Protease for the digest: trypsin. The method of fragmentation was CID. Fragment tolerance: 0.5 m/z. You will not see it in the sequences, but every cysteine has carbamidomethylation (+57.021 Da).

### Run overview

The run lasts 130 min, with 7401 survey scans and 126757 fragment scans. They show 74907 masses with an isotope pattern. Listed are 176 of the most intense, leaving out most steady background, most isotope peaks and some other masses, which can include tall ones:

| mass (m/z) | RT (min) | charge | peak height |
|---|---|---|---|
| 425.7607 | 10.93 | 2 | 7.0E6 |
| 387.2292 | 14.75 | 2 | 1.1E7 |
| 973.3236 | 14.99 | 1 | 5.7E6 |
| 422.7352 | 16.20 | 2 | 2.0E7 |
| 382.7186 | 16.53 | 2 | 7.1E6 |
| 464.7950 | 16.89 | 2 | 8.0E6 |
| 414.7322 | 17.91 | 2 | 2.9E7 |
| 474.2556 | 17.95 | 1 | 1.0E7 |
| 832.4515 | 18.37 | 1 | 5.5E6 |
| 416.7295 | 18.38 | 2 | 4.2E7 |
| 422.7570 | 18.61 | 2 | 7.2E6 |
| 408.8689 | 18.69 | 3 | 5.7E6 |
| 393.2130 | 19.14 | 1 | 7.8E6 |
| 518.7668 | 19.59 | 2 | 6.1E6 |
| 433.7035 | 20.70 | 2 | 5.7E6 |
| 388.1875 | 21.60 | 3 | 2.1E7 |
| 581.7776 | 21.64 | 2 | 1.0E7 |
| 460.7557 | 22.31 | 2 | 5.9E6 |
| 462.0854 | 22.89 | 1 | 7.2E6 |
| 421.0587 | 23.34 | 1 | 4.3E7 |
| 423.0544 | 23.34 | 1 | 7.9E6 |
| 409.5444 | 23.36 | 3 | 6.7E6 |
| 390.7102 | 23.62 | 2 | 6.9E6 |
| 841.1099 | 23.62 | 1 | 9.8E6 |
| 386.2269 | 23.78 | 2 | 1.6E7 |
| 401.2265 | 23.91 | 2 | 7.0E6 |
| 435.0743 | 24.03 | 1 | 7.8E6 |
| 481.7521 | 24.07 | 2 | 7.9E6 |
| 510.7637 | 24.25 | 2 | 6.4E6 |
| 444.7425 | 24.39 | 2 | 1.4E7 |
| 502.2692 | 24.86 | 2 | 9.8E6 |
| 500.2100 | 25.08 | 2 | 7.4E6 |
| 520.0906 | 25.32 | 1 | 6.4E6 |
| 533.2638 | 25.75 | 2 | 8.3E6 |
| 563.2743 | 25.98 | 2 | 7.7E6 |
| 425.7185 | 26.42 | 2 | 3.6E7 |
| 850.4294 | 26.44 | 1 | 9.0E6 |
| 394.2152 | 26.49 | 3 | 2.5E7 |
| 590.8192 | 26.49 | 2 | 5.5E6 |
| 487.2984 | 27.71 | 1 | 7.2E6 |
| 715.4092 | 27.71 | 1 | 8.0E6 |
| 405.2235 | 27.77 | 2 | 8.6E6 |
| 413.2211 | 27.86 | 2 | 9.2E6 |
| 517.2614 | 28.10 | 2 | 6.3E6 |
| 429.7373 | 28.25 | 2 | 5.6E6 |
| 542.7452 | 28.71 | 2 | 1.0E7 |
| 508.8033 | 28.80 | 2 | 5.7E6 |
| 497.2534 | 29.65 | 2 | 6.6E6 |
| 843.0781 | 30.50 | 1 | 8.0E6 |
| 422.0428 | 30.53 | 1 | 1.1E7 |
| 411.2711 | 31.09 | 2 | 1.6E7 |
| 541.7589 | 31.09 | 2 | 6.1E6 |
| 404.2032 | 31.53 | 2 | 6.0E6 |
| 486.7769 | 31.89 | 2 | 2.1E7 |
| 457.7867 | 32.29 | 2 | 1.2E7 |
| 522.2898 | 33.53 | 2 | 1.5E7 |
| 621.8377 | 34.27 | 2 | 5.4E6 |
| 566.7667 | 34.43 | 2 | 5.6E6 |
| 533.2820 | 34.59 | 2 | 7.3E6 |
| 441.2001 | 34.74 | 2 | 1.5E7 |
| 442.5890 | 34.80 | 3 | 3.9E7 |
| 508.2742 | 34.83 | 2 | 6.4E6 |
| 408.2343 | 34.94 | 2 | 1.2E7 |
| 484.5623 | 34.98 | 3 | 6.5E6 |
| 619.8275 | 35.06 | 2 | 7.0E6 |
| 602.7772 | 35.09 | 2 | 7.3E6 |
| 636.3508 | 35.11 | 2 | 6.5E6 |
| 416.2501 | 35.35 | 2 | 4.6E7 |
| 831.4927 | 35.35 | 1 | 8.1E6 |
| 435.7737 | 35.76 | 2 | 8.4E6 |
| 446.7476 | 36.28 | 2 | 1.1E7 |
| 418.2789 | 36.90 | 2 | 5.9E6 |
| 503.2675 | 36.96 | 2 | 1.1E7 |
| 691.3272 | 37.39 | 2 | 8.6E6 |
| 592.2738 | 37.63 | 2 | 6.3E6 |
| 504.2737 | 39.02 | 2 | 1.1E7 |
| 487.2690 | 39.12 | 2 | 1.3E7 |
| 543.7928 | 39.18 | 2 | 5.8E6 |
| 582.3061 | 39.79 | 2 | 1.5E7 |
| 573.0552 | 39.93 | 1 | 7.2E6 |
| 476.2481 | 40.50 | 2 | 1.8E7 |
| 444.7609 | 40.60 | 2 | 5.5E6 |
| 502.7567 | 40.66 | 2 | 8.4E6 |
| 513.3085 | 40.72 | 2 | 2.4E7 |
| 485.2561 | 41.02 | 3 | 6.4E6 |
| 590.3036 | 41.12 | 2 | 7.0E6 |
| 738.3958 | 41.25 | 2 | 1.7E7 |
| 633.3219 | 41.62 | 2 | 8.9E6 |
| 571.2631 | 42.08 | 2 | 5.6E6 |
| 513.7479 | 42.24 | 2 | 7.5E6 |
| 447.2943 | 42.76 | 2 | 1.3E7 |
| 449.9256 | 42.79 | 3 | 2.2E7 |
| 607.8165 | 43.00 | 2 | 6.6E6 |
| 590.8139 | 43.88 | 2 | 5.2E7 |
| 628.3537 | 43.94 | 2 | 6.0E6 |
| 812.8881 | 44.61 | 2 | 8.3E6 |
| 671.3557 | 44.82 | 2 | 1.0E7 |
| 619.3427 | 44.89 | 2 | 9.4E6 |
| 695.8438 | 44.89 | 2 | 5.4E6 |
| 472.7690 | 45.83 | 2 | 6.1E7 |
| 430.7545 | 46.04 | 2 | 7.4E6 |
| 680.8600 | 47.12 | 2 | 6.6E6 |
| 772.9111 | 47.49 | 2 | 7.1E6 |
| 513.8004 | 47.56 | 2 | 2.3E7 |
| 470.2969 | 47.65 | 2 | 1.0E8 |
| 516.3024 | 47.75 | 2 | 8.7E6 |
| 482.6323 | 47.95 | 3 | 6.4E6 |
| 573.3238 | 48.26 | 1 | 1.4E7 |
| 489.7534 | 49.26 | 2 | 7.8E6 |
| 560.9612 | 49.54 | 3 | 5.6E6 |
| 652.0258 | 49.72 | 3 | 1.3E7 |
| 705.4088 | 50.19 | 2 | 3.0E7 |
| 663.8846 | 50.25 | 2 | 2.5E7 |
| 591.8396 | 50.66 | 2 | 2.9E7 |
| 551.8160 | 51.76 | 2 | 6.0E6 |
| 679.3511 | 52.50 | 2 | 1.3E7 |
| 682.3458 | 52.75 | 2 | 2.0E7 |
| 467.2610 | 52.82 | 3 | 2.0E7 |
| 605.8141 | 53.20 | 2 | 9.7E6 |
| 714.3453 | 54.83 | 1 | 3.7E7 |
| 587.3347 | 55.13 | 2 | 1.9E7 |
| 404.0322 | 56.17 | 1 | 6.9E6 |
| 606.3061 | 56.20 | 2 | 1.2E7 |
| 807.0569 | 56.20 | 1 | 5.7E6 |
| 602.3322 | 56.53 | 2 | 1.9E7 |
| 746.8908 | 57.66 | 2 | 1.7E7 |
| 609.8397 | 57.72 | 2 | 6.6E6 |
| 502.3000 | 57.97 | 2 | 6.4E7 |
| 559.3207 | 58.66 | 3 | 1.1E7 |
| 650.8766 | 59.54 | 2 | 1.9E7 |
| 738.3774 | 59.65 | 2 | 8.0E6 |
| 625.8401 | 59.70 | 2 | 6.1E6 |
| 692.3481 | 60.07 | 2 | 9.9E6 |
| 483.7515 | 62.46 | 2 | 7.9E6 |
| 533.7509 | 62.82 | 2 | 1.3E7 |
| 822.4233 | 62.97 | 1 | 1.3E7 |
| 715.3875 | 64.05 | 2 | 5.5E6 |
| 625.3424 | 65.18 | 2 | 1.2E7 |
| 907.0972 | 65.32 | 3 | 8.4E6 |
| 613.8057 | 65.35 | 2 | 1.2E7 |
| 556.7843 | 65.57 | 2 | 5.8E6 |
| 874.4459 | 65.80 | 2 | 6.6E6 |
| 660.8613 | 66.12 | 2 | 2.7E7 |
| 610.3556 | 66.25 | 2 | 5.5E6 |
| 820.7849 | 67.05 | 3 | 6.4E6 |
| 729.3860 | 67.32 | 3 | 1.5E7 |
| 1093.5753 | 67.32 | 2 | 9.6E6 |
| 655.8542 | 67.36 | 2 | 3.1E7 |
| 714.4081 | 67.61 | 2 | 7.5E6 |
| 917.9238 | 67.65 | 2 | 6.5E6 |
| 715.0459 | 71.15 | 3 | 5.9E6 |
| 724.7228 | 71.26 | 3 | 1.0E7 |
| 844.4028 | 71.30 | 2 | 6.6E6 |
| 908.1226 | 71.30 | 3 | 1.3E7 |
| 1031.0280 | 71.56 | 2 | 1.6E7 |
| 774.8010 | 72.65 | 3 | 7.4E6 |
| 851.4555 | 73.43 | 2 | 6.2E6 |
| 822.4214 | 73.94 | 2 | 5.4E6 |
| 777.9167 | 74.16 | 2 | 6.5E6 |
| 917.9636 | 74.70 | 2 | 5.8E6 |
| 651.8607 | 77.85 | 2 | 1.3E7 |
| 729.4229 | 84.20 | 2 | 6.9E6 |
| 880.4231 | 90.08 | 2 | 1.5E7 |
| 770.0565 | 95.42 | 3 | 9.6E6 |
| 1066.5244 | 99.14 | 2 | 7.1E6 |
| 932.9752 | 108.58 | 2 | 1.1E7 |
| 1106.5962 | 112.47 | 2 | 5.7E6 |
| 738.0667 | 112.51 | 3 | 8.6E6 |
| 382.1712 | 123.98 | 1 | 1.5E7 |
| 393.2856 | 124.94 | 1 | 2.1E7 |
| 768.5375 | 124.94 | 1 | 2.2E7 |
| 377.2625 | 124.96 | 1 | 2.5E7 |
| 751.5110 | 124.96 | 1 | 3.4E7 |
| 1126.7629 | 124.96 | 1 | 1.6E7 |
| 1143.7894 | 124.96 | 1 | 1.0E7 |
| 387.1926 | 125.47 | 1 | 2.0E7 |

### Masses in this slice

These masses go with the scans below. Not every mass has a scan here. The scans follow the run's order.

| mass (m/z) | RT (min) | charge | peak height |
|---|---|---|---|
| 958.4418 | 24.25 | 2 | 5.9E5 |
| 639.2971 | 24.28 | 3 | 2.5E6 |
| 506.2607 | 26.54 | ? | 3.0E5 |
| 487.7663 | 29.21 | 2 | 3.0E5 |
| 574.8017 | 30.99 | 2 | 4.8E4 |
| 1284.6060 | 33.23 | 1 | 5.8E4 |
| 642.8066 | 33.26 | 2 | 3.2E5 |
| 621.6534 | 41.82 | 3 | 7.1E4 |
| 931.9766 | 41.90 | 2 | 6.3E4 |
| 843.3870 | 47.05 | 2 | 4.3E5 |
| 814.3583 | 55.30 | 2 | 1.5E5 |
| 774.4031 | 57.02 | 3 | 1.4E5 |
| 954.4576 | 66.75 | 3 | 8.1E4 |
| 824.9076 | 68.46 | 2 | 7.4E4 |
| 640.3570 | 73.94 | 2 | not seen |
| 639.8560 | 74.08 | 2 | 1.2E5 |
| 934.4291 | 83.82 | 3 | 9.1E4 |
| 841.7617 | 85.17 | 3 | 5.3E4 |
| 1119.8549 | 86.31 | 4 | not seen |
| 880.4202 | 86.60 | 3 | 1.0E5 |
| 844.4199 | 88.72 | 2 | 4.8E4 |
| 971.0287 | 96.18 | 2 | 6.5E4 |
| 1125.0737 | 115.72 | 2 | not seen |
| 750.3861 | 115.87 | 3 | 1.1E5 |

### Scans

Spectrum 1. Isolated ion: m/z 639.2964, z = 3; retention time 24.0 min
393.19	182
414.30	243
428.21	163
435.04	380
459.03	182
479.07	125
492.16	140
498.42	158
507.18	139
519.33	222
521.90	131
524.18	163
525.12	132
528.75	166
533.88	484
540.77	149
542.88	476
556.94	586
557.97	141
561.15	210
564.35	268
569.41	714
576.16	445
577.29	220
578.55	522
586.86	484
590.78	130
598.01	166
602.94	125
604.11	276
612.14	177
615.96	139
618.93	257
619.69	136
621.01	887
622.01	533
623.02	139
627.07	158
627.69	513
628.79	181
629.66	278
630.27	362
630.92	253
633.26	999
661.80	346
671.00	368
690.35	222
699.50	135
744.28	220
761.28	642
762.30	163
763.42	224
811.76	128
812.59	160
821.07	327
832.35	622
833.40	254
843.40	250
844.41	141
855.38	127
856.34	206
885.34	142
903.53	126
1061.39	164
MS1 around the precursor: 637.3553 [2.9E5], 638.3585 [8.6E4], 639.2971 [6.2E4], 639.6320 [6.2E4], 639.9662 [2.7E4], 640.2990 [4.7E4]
Fragment matches: 519.33 y5; 576.16 y6; 633.26 y7; 761.28 y8; 832.35 y9; 903.53 y10; 1061.39 y12; 855.38 b7; 428.21 b7++; 542.88 b10++; 578.55 b11++; 671.00 b13++; 699.50 b14++; 763.42 b16++; 821.07 b17++; 744.28 y8-NH3; 533.88 b10-H2O++; 569.41 b11-H2O++; 885.34 b18++ or y10-H2O; 577.29 y6 M+1; 762.30 y8 M+1
Best match: YSEHQPIGTAAQGGGADEK (0.99)

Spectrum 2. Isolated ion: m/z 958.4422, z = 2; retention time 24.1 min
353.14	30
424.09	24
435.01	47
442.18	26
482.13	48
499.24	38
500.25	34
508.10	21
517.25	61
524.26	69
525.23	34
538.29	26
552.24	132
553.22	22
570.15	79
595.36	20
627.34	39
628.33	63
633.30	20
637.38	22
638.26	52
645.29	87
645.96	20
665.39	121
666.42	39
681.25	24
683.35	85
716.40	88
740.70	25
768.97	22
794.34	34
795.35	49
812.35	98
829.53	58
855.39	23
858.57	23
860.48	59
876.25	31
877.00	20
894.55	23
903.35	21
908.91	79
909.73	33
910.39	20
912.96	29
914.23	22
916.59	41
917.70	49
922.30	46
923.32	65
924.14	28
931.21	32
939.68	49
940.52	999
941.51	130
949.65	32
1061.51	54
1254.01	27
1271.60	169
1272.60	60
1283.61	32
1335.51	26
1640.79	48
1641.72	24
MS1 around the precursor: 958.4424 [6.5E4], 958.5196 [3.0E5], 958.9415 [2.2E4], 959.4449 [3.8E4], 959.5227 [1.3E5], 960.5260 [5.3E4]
Same neutral mass as scan 1, in a different charge state and at about the same time. The peaks in common include scan 1's b7, y7, y10 and y12.
Fragment matches: 633.30 y7; 903.35 y10; 1061.51 y12; 1271.60 y14; 768.97 y16++; 517.25 b4; 645.29 b5; 855.39 b7; 1283.61 b12; 1640.79 b17; 499.24 b4-H2O; 628.33 b5-NH3; 894.55 b8-H2O; 812.35 b17-NH3++ or b17-H2O++; 949.65 precursor-H2O++; 1272.60 y14 M+1; 1641.72 b17 M+1
Best match: YSEHQPIGTAAQGGGADEK (0.90)

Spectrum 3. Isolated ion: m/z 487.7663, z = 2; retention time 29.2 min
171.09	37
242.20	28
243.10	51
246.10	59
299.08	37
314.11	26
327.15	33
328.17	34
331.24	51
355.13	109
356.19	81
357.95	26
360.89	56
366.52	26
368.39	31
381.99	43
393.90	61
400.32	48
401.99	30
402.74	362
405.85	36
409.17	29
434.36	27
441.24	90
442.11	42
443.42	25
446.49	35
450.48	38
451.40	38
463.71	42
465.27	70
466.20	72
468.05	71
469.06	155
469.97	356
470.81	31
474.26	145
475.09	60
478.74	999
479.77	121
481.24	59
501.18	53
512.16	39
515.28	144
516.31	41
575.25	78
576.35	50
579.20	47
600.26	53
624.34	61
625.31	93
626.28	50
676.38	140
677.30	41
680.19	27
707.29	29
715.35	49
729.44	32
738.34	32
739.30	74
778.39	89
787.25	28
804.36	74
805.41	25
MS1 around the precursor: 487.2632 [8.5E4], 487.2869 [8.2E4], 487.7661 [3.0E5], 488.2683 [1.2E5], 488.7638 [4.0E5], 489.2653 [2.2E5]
Fragment matches: 246.10 y2; 474.26 y4; 575.25 y5; 676.38 y6; 804.36 y7; 402.74 y7++; 171.09 b2; 299.08 b3; 501.18 b5; 729.44 b7; 478.74 precursor-H2O++; 475.09 y4 M+1; 677.30 y6 M+1; 805.41 y7 M+1
Best match: GIQTTIDAR (0.85)

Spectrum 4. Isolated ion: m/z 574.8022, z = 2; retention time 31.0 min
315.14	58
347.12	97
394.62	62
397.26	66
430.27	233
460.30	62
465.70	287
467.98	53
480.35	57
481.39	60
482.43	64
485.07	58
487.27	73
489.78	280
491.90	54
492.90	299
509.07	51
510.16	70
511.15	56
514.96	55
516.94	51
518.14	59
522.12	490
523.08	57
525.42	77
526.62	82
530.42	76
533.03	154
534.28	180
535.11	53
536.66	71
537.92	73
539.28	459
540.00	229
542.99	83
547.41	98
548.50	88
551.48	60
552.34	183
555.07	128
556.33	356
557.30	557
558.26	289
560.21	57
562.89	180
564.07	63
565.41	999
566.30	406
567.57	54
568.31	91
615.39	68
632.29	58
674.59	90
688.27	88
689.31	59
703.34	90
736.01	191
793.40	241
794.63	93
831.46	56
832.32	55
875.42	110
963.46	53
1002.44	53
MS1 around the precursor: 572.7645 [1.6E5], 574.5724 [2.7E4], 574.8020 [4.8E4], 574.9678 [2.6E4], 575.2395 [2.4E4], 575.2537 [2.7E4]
Fragment matches: 487.27 y5; 615.39 y7; 831.46 y9; 489.78 y10++; 539.28 y11++; 534.28 b5; 1002.44 b11; 875.42 a10; 565.41 precursor-H2O++; 535.11 b5 M+1
Best match: AVM[Oxidation]ESGAAVAVK (0.99)

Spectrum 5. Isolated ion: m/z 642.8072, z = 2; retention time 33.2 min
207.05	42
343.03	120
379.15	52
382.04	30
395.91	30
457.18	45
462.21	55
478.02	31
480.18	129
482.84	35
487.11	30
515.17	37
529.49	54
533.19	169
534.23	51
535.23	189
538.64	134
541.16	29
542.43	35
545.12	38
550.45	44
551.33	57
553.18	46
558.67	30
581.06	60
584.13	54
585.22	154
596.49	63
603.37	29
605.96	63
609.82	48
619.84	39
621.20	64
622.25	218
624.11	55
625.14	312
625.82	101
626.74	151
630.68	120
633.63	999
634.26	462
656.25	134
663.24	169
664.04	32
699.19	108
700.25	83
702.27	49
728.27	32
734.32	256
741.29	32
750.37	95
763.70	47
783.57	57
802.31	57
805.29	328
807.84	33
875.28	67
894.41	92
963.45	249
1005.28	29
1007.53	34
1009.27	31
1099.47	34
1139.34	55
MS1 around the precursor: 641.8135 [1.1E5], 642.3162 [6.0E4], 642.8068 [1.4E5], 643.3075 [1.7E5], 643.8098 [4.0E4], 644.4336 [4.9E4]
Fragment matches: 535.23 y5; 663.24 y6; 734.32 y7; 805.29 y8; 963.45 y10; 538.64 y11++; 379.15 b4; 480.18 b5; 551.33 b6; 622.25 b7; 750.37 b8; 894.41 b10; 462.21 b5-H2O; 533.19 b6-H2O; 633.63 precursor-H2O++; 664.04 y6 M+1
Best match: [Gln->pyro-Glu]-QPIGTAAQGSEDK (0.99)

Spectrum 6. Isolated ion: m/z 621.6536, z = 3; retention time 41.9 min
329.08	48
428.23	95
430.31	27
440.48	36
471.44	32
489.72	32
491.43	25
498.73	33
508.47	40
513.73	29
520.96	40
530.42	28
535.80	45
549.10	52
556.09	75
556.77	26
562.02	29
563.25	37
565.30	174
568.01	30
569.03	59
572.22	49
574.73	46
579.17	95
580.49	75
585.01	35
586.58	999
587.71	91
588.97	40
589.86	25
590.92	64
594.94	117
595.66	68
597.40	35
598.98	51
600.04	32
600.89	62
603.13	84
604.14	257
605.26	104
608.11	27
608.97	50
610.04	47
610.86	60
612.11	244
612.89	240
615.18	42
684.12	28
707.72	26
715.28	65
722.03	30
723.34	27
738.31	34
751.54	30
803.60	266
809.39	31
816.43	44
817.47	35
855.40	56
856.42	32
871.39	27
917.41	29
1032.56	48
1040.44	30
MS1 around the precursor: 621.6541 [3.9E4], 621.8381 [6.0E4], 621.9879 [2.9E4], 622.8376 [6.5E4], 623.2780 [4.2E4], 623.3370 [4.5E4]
Fragment matches: 855.40 y9; 803.60 y18++; 738.31 b8; 809.39 b9; 428.23 y5-NH3 or y9++; 856.42 y9 M+1
Best match: [Acetyl]-SQPAAAAVAAQPQGQAAAGR (0.90)

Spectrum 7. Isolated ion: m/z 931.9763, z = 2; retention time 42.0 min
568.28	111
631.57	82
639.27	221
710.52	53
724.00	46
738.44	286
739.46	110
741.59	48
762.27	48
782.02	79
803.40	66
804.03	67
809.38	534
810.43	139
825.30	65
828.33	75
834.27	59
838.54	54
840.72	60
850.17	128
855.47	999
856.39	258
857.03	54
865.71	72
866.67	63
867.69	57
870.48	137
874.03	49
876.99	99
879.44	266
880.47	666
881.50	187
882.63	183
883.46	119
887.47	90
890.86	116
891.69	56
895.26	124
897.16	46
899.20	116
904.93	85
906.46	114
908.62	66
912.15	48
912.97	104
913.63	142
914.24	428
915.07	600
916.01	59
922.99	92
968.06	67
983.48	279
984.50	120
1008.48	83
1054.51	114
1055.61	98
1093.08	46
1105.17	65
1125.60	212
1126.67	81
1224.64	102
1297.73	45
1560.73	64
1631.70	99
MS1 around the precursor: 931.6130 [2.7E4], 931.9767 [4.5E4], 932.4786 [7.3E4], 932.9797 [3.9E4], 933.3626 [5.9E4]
The same neutral mass as scan 6, in a different charge state and at about the same time. Shared peaks include that scan's b8, b9, y9 and y18++.
Fragment matches: 855.47 y9; 983.48 y10; 1054.51 y11; 1125.60 y12; 1224.64 y13; 803.40 y18++; 568.28 b6; 639.27 b7; 738.44 b8; 809.38 b9; 880.47 b10; 1008.48 b11; 1560.73 b17; 1631.70 b18; 838.54 y9-NH3; 922.99 precursor-H2O++; 739.46 b8 M+1; 810.43 b9 M+1; 856.39 y9 M+1; 881.50 b10 M+1; 984.50 y10 M+1; 1126.67 y12 M+1
Best match: [Acetyl]-SQPAAAAVAAQPQGQAAAGR (0.99)

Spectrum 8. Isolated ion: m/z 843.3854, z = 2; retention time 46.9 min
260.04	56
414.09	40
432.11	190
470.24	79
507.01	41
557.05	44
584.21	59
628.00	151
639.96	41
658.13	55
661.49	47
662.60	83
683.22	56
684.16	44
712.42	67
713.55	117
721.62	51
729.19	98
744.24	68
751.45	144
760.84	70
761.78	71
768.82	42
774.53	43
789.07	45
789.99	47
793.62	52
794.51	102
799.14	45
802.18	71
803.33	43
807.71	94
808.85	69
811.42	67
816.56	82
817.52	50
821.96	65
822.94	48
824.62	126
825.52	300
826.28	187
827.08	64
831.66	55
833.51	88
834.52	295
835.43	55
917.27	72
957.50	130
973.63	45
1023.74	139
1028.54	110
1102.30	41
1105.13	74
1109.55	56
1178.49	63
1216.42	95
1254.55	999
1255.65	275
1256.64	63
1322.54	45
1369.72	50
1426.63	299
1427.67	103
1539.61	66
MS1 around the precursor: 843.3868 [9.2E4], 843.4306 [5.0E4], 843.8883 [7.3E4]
Fragment matches: 584.21 y5; 957.50 y8; 1028.54 y9; 1254.55 y11; 628.00 y11++; 1369.72 y12; 1426.63 y13; 260.04 b2; 432.11 b4; 658.13 b6; 729.19 b7; 1102.30 b10; 1216.42 b11; 1539.61 b14; 414.09 b4-H2O; 713.55 y6 or y13++; 834.52 precursor-H2O++; 1255.65 y11 M+1; 1427.67 y13 M+1
Best match: CVGDPEADEENPILK (0.99)

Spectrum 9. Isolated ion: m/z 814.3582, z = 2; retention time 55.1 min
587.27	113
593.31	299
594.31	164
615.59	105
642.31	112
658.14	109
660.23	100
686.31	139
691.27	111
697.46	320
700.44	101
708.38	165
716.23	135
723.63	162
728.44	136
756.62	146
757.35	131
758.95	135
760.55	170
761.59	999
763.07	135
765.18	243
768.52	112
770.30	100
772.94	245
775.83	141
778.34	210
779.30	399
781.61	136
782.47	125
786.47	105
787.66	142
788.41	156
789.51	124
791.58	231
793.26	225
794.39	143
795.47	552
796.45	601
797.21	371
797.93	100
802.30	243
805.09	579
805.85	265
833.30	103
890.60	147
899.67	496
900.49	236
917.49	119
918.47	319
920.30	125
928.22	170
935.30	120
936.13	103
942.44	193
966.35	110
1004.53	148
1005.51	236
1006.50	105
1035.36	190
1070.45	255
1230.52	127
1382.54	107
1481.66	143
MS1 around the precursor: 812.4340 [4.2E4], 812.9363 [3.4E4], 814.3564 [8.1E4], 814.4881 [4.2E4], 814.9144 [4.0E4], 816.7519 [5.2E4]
Fragment matches: 593.31 y5; 708.38 y6; 795.47 y7; 942.44 y8; 1070.45 y9; 1230.52 y10; 697.46 y11++; 686.31 b5; 833.30 b6; 920.30 b7; 1035.36 b8; 1382.54 b11; 1481.66 b12; 691.27 y6-NH3; 778.34 y7-NH3; 805.09 precursor-H2O++
Best match: SFYCQFSDPSYVK (0.99)

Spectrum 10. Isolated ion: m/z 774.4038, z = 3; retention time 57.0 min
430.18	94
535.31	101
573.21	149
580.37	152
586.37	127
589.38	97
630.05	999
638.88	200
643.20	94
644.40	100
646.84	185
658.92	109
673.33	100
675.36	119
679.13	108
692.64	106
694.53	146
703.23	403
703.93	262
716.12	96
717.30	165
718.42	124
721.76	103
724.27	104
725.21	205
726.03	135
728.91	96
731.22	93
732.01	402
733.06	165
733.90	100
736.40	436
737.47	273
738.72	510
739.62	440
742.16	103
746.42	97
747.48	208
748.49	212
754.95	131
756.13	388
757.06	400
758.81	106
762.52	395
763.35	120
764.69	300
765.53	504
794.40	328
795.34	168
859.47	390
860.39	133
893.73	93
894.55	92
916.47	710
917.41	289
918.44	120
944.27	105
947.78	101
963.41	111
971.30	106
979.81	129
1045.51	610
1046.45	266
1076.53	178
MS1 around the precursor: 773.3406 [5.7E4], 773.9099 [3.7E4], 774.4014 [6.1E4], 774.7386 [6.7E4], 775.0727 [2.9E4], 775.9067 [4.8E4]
Fragment matches: 535.31 y5; 762.52 y7; 859.47 y8; 916.47 y9; 1045.51 y10; 736.40 y14++; 963.41 b10; 1076.53 b11; 589.38 b12++; 638.88 b13++; 703.23 b14++; 732.01 b15++; 763.35 y7 M+1; 860.39 y8 M+1; 917.41 y9 M+1; 1046.45 y10 M+1
Best match: AVADHGDLALITVEGPQVTASEK (0.99)

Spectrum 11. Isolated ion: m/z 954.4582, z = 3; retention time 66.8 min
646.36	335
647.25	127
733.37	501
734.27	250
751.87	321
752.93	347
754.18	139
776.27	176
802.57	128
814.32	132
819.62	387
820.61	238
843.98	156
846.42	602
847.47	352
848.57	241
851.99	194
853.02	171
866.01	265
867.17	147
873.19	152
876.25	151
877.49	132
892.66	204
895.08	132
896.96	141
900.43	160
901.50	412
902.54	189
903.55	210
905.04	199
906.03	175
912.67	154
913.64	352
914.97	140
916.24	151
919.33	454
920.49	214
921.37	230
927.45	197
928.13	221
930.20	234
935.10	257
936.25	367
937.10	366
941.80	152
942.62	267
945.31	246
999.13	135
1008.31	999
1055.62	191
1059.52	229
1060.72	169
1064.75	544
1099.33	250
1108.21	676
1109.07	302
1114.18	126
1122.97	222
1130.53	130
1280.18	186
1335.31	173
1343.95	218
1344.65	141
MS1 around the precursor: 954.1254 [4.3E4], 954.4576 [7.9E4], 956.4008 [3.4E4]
Fragment matches: 646.36 y5; 733.37 y6; 846.42 y7; 945.31 y8; 1059.52 y10; 1130.53 y11; 866.01 b16++; 901.50 b17++; 1008.31 b20++; 1064.75 b21++; 1108.21 b22++; 1343.95 b26++; 927.45 y8-H2O; 930.20 b18++ or b9; 647.25 y5 M+1; 734.27 y6 M+1; 847.47 y7 M+1; 1060.72 y10 M+1
Best match: TESEAVELANDTHYGLAGGVISDDLQR at M+1 (0.90)

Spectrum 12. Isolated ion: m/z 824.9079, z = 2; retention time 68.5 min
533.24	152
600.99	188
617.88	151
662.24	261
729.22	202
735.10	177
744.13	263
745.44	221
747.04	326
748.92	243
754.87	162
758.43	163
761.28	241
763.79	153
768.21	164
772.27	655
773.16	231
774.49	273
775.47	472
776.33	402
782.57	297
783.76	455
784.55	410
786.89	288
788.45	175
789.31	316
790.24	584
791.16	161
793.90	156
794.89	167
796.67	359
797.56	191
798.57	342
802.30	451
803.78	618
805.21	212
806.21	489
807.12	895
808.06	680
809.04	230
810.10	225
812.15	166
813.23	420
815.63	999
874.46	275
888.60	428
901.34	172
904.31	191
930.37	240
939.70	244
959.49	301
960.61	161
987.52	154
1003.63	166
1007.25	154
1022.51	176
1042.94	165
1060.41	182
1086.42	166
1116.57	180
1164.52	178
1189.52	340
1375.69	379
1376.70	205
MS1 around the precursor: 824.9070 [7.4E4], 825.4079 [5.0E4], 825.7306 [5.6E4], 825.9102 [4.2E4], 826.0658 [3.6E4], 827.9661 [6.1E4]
Fragment matches: 533.24 y5; 775.47 y7; 888.60 y8; 959.49 y9; 1060.41 y10; 1189.52 y11; 1375.69 y13; 761.28 b7; 874.46 b8; 987.52 b9; 1116.57 b10; 758.43 y7-NH3; 662.24 y6 or a6; 815.63 precursor-H2O++; 960.61 y9 M+1; 1376.70 y13 M+1
Best match: ICGEETALLESLEGK (0.99)

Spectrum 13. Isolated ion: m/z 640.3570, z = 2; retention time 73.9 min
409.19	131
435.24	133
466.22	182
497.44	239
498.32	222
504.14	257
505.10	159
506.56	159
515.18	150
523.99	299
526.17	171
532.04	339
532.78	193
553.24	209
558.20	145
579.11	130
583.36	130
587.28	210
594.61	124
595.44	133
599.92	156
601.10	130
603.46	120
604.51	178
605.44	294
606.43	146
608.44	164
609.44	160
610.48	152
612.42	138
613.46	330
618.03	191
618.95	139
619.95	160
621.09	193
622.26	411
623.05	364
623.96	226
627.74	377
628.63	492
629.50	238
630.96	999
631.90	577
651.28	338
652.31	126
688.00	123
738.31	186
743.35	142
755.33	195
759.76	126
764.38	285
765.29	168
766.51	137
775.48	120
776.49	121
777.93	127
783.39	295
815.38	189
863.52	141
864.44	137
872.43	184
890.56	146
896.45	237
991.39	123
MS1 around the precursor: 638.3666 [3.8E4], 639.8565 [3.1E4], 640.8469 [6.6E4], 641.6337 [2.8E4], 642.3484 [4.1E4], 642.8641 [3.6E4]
Fragment matches: 504.14 y4; 651.28 y5; 764.38 y6; 863.52 y7; 515.18 b5; 775.48 b7; 890.56 b8; 872.43 b8-H2O; 991.39 b9 or y8; 630.96 precursor-H2O++; 652.31 y5 M+1; 765.29 y6 M+1
Best match: SSLQVLFDTLR at M+1 (0.99)

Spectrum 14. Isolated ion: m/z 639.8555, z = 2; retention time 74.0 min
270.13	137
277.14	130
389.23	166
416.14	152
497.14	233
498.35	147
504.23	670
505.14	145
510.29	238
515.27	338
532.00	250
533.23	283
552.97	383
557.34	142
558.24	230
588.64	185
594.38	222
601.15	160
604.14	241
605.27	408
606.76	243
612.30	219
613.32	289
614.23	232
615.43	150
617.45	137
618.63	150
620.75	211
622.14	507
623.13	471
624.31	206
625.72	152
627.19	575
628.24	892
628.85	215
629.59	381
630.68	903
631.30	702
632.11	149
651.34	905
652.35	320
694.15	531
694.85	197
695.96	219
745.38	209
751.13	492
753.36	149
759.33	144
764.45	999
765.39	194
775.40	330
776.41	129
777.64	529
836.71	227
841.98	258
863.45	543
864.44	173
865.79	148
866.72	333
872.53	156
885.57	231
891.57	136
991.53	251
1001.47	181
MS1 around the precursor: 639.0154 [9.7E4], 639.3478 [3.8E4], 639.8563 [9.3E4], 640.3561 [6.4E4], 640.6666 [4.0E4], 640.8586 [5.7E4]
Fragment matches: 389.23 y3; 504.23 y4; 651.34 y5; 764.45 y6; 863.45 y7; 552.97 y9++; 416.14 b4; 515.27 b5; 628.24 b6; 775.40 b7; 270.13 b3-H2O or y2-H2O; 991.53 y8 or b9; 630.68 precursor-H2O++; 505.14 y4 M+1; 652.35 y5 M+1; 765.39 y6 M+1; 776.41 b7 M+1; 864.44 y7 M+1
Best match: SSLQVLFDTLR (0.99)

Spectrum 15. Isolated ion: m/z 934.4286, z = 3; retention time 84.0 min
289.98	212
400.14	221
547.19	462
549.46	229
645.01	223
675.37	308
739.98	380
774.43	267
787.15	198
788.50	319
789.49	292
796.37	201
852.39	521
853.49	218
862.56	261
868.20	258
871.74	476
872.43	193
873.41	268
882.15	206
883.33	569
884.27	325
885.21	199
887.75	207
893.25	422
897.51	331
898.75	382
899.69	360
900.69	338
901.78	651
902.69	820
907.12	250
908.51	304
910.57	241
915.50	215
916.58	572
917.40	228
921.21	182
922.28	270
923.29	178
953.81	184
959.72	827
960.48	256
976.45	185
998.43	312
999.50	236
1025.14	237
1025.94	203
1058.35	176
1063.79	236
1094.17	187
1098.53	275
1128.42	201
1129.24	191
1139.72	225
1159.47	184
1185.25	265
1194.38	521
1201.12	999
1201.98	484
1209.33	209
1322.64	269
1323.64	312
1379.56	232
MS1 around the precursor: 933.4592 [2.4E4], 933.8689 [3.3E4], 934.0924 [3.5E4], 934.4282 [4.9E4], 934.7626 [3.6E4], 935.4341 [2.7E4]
Fragment matches: 400.14 y3; 547.19 y4; 675.37 y5; 774.43 y6; 549.46 y8++; 739.98 y12++; 796.37 y13++; 901.78 y15++; 959.72 y16++; 1025.14 y17++; 883.33 b7; 998.43 b8; 1209.33 b10; 1322.64 b11; 1379.56 b12; 852.39 b15++; 1063.79 b18++; 1201.12 b20++; 884.27 b7 M+1; 999.50 b8 M+1
Best match: EAMCFLMDPNLGPQVCYVQFPQR at M+1 (0.99)

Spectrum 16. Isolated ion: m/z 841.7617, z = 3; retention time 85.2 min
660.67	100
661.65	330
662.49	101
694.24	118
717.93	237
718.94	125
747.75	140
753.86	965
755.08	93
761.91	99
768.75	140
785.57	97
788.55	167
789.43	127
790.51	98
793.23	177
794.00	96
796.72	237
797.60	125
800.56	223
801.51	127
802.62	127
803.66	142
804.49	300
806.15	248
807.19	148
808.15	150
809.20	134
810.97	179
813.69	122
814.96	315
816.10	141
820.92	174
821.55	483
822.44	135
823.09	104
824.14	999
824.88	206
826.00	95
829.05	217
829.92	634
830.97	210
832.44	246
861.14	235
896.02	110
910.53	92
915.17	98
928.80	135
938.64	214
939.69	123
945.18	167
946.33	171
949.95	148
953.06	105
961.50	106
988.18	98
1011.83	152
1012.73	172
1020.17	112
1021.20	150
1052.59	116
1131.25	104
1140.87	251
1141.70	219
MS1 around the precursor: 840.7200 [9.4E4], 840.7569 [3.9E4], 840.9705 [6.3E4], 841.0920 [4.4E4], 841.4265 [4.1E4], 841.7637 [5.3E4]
Fragment matches: no ion series assigned
Best match: no confident match

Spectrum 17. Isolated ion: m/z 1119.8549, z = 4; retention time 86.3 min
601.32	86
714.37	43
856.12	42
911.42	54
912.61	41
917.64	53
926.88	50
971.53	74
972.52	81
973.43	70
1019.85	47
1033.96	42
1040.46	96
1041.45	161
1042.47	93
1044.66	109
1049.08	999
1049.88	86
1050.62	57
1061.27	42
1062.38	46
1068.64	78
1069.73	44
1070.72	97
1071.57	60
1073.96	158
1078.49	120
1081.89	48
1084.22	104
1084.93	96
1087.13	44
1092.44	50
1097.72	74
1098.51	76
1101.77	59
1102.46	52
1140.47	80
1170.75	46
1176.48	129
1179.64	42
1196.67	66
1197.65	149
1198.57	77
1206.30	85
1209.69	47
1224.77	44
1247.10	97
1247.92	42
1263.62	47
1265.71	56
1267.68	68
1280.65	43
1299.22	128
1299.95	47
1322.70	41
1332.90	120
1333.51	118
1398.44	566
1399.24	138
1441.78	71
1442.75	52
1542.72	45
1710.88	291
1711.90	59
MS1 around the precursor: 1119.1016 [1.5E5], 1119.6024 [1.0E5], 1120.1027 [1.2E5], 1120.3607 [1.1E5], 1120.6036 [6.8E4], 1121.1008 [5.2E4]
Fragment matches: no ion series assigned
Best match: unknown

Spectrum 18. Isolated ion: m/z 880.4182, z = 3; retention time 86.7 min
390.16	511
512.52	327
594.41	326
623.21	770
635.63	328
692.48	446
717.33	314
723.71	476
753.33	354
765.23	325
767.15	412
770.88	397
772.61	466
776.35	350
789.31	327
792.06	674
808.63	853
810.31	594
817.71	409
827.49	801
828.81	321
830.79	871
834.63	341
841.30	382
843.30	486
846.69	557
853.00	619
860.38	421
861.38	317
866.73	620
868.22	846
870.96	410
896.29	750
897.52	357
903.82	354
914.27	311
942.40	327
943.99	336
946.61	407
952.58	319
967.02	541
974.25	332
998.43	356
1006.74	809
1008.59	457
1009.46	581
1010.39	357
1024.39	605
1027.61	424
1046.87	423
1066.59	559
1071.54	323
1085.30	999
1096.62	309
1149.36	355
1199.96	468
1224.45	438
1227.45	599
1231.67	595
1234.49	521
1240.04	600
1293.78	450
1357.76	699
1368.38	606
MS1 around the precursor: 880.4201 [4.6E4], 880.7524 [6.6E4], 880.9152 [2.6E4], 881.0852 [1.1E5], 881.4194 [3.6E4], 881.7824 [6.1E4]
Fragment matches: 623.21 y5; 896.29 y8; 1024.39 y9; 776.35 y14++; 942.40 y17++; 1085.30 y20++; 1149.36 y21++; 808.63 b15++
Best match: VENQEGVANFDDILAQSDAFMVAR (0.90)

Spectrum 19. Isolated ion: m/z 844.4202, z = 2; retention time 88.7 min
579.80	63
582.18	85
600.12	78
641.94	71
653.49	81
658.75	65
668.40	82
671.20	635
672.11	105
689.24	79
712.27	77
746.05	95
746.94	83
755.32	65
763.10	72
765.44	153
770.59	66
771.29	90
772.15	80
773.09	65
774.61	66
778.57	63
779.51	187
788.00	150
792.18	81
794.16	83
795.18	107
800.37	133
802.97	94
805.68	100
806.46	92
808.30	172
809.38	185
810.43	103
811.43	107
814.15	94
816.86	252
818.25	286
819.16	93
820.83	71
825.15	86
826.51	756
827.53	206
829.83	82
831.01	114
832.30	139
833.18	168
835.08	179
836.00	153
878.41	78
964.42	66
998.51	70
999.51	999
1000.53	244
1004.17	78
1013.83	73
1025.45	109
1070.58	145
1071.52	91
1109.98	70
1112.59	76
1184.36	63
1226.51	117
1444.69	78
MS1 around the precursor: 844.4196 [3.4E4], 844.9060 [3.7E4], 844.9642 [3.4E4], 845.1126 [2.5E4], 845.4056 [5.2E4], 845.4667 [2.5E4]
Fragment matches: 668.40 y5; 999.51 y8; 1070.58 y9; 788.00 y14++; 689.24 b7; 600.12 b6-H2O; 671.20 b7-H2O; 672.11 b7-H2O M+1; 1000.53 y8 M+1; 1071.52 y9 M+1
Best match: [Acetyl]-ATSQSTAPSFFNFLK (0.60)

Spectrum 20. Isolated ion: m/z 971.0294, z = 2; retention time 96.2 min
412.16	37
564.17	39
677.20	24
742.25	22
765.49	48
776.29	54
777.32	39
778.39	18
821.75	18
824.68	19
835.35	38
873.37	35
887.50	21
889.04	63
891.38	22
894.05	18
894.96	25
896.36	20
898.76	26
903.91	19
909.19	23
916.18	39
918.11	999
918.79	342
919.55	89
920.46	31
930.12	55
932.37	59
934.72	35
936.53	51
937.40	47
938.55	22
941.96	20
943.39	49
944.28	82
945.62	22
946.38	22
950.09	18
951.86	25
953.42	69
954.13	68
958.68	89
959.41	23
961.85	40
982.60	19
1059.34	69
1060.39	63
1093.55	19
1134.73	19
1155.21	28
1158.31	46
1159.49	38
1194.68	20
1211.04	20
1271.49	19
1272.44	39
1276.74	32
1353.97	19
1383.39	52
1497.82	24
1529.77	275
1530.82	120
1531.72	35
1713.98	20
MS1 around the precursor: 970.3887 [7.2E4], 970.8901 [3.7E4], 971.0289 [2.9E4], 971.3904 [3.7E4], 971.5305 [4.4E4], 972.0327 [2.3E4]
Fragment matches: 835.35 y7; 1276.74 y10; 1529.77 y13; 765.49 y13++; 412.16 b4; 959.41 b9; 1497.82 b13; 1530.82 y13 M+1
Best match: VQALPGVFFFYDLSPIK (0.90)

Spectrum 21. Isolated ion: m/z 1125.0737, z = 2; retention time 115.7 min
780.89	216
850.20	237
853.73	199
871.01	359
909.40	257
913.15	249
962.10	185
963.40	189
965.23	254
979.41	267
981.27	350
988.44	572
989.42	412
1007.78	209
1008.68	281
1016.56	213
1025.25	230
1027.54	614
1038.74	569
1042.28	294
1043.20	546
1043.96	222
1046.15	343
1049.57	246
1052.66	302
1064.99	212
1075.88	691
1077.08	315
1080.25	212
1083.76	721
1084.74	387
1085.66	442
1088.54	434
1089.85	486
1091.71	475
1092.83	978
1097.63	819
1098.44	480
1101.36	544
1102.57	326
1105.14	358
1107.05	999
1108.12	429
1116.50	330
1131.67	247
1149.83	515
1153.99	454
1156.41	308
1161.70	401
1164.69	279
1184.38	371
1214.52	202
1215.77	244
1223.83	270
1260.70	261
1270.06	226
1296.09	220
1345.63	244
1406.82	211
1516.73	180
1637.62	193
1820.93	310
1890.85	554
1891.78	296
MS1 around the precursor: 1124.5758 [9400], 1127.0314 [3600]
Fragment matches: 988.44 y9; 1101.36 y10; 1214.52 y11; 850.20 b7; 963.40 b8; 1260.70 b11; 1890.85 b17; 1016.56 b9-H2O; 989.42 y9 M+1; 1891.78 b17 M+1
Best match: EETVEYVLALIDEMLAANPK at M+1 (0.55)

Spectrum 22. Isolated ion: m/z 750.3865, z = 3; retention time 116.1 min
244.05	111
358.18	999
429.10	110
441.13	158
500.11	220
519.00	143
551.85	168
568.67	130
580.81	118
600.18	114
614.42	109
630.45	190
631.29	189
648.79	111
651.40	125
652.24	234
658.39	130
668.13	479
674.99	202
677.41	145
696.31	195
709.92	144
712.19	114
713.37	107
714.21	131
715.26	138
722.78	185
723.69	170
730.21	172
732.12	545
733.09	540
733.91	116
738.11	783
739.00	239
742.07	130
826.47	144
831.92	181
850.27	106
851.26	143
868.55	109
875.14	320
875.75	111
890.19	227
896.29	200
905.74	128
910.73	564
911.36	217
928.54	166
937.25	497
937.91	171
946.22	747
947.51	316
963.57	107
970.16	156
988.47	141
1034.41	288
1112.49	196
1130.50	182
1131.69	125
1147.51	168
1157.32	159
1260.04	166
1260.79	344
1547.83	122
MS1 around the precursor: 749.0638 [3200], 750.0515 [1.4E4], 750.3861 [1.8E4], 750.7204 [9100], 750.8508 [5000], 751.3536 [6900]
Fragment matches: 244.05 y2; 358.18 y3; 429.10 y4; 500.11 y5; 988.47 y9; 850.27 b7; 963.57 b8; 1034.41 b9; 1147.51 b10; 1260.79 b11; 875.14 b15++; 910.73 b16++; 946.22 b17++; 441.13 b4-H2O; 937.25 b17-H2O++
Best match: EETVEYVLALIDEMLAANPK at M+1 (0.90)

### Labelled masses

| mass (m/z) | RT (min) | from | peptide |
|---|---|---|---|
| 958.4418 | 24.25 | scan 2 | YSEHQPIGTAAQGGGADEK |
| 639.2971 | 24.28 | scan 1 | YSEHQPIGTAAQGGGADEK |
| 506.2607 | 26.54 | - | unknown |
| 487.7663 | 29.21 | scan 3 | GIQTTIDAR |
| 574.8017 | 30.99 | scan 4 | AVM[Oxidation]ESGAAVAVK |
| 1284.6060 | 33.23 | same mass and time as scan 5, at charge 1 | [Gln->pyro-Glu]-QPIGTAAQGSEDK |
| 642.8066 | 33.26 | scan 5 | [Gln->pyro-Glu]-QPIGTAAQGSEDK |
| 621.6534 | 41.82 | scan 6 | [Acetyl]-SQPAAAAVAAQPQGQAAAGR |
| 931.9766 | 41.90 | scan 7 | [Acetyl]-SQPAAAAVAAQPQGQAAAGR |
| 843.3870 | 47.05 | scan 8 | CVGDPEADEENPILK |
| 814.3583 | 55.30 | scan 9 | SFYCQFSDPSYVK |
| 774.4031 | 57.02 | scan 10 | AVADHGDLALITVEGPQVTASEK |
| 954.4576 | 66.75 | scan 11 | TESEAVELANDTHYGLAGGVISDDLQR at M+1 |
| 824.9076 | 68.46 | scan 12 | ICGEETALLESLEGK |
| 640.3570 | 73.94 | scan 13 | SSLQVLFDTLR at M+1 |
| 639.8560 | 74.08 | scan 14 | SSLQVLFDTLR |
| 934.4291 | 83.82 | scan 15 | EAMCFLMDPNLGPQVCYVQFPQR at M+1 |
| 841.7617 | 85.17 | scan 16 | unknown |
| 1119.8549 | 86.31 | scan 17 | unknown |
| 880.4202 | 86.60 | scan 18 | VENQEGVANFDDILAQSDAFMVAR |
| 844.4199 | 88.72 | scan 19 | [Acetyl]-ATSQSTAPSFFNFLK (uncertain) |
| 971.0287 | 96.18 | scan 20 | VQALPGVFFFYDLSPIK |
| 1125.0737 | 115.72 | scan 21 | EETVEYVLALIDEMLAANPK at M+1 (uncertain) |
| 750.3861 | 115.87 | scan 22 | EETVEYVLALIDEMLAANPK at M+1 |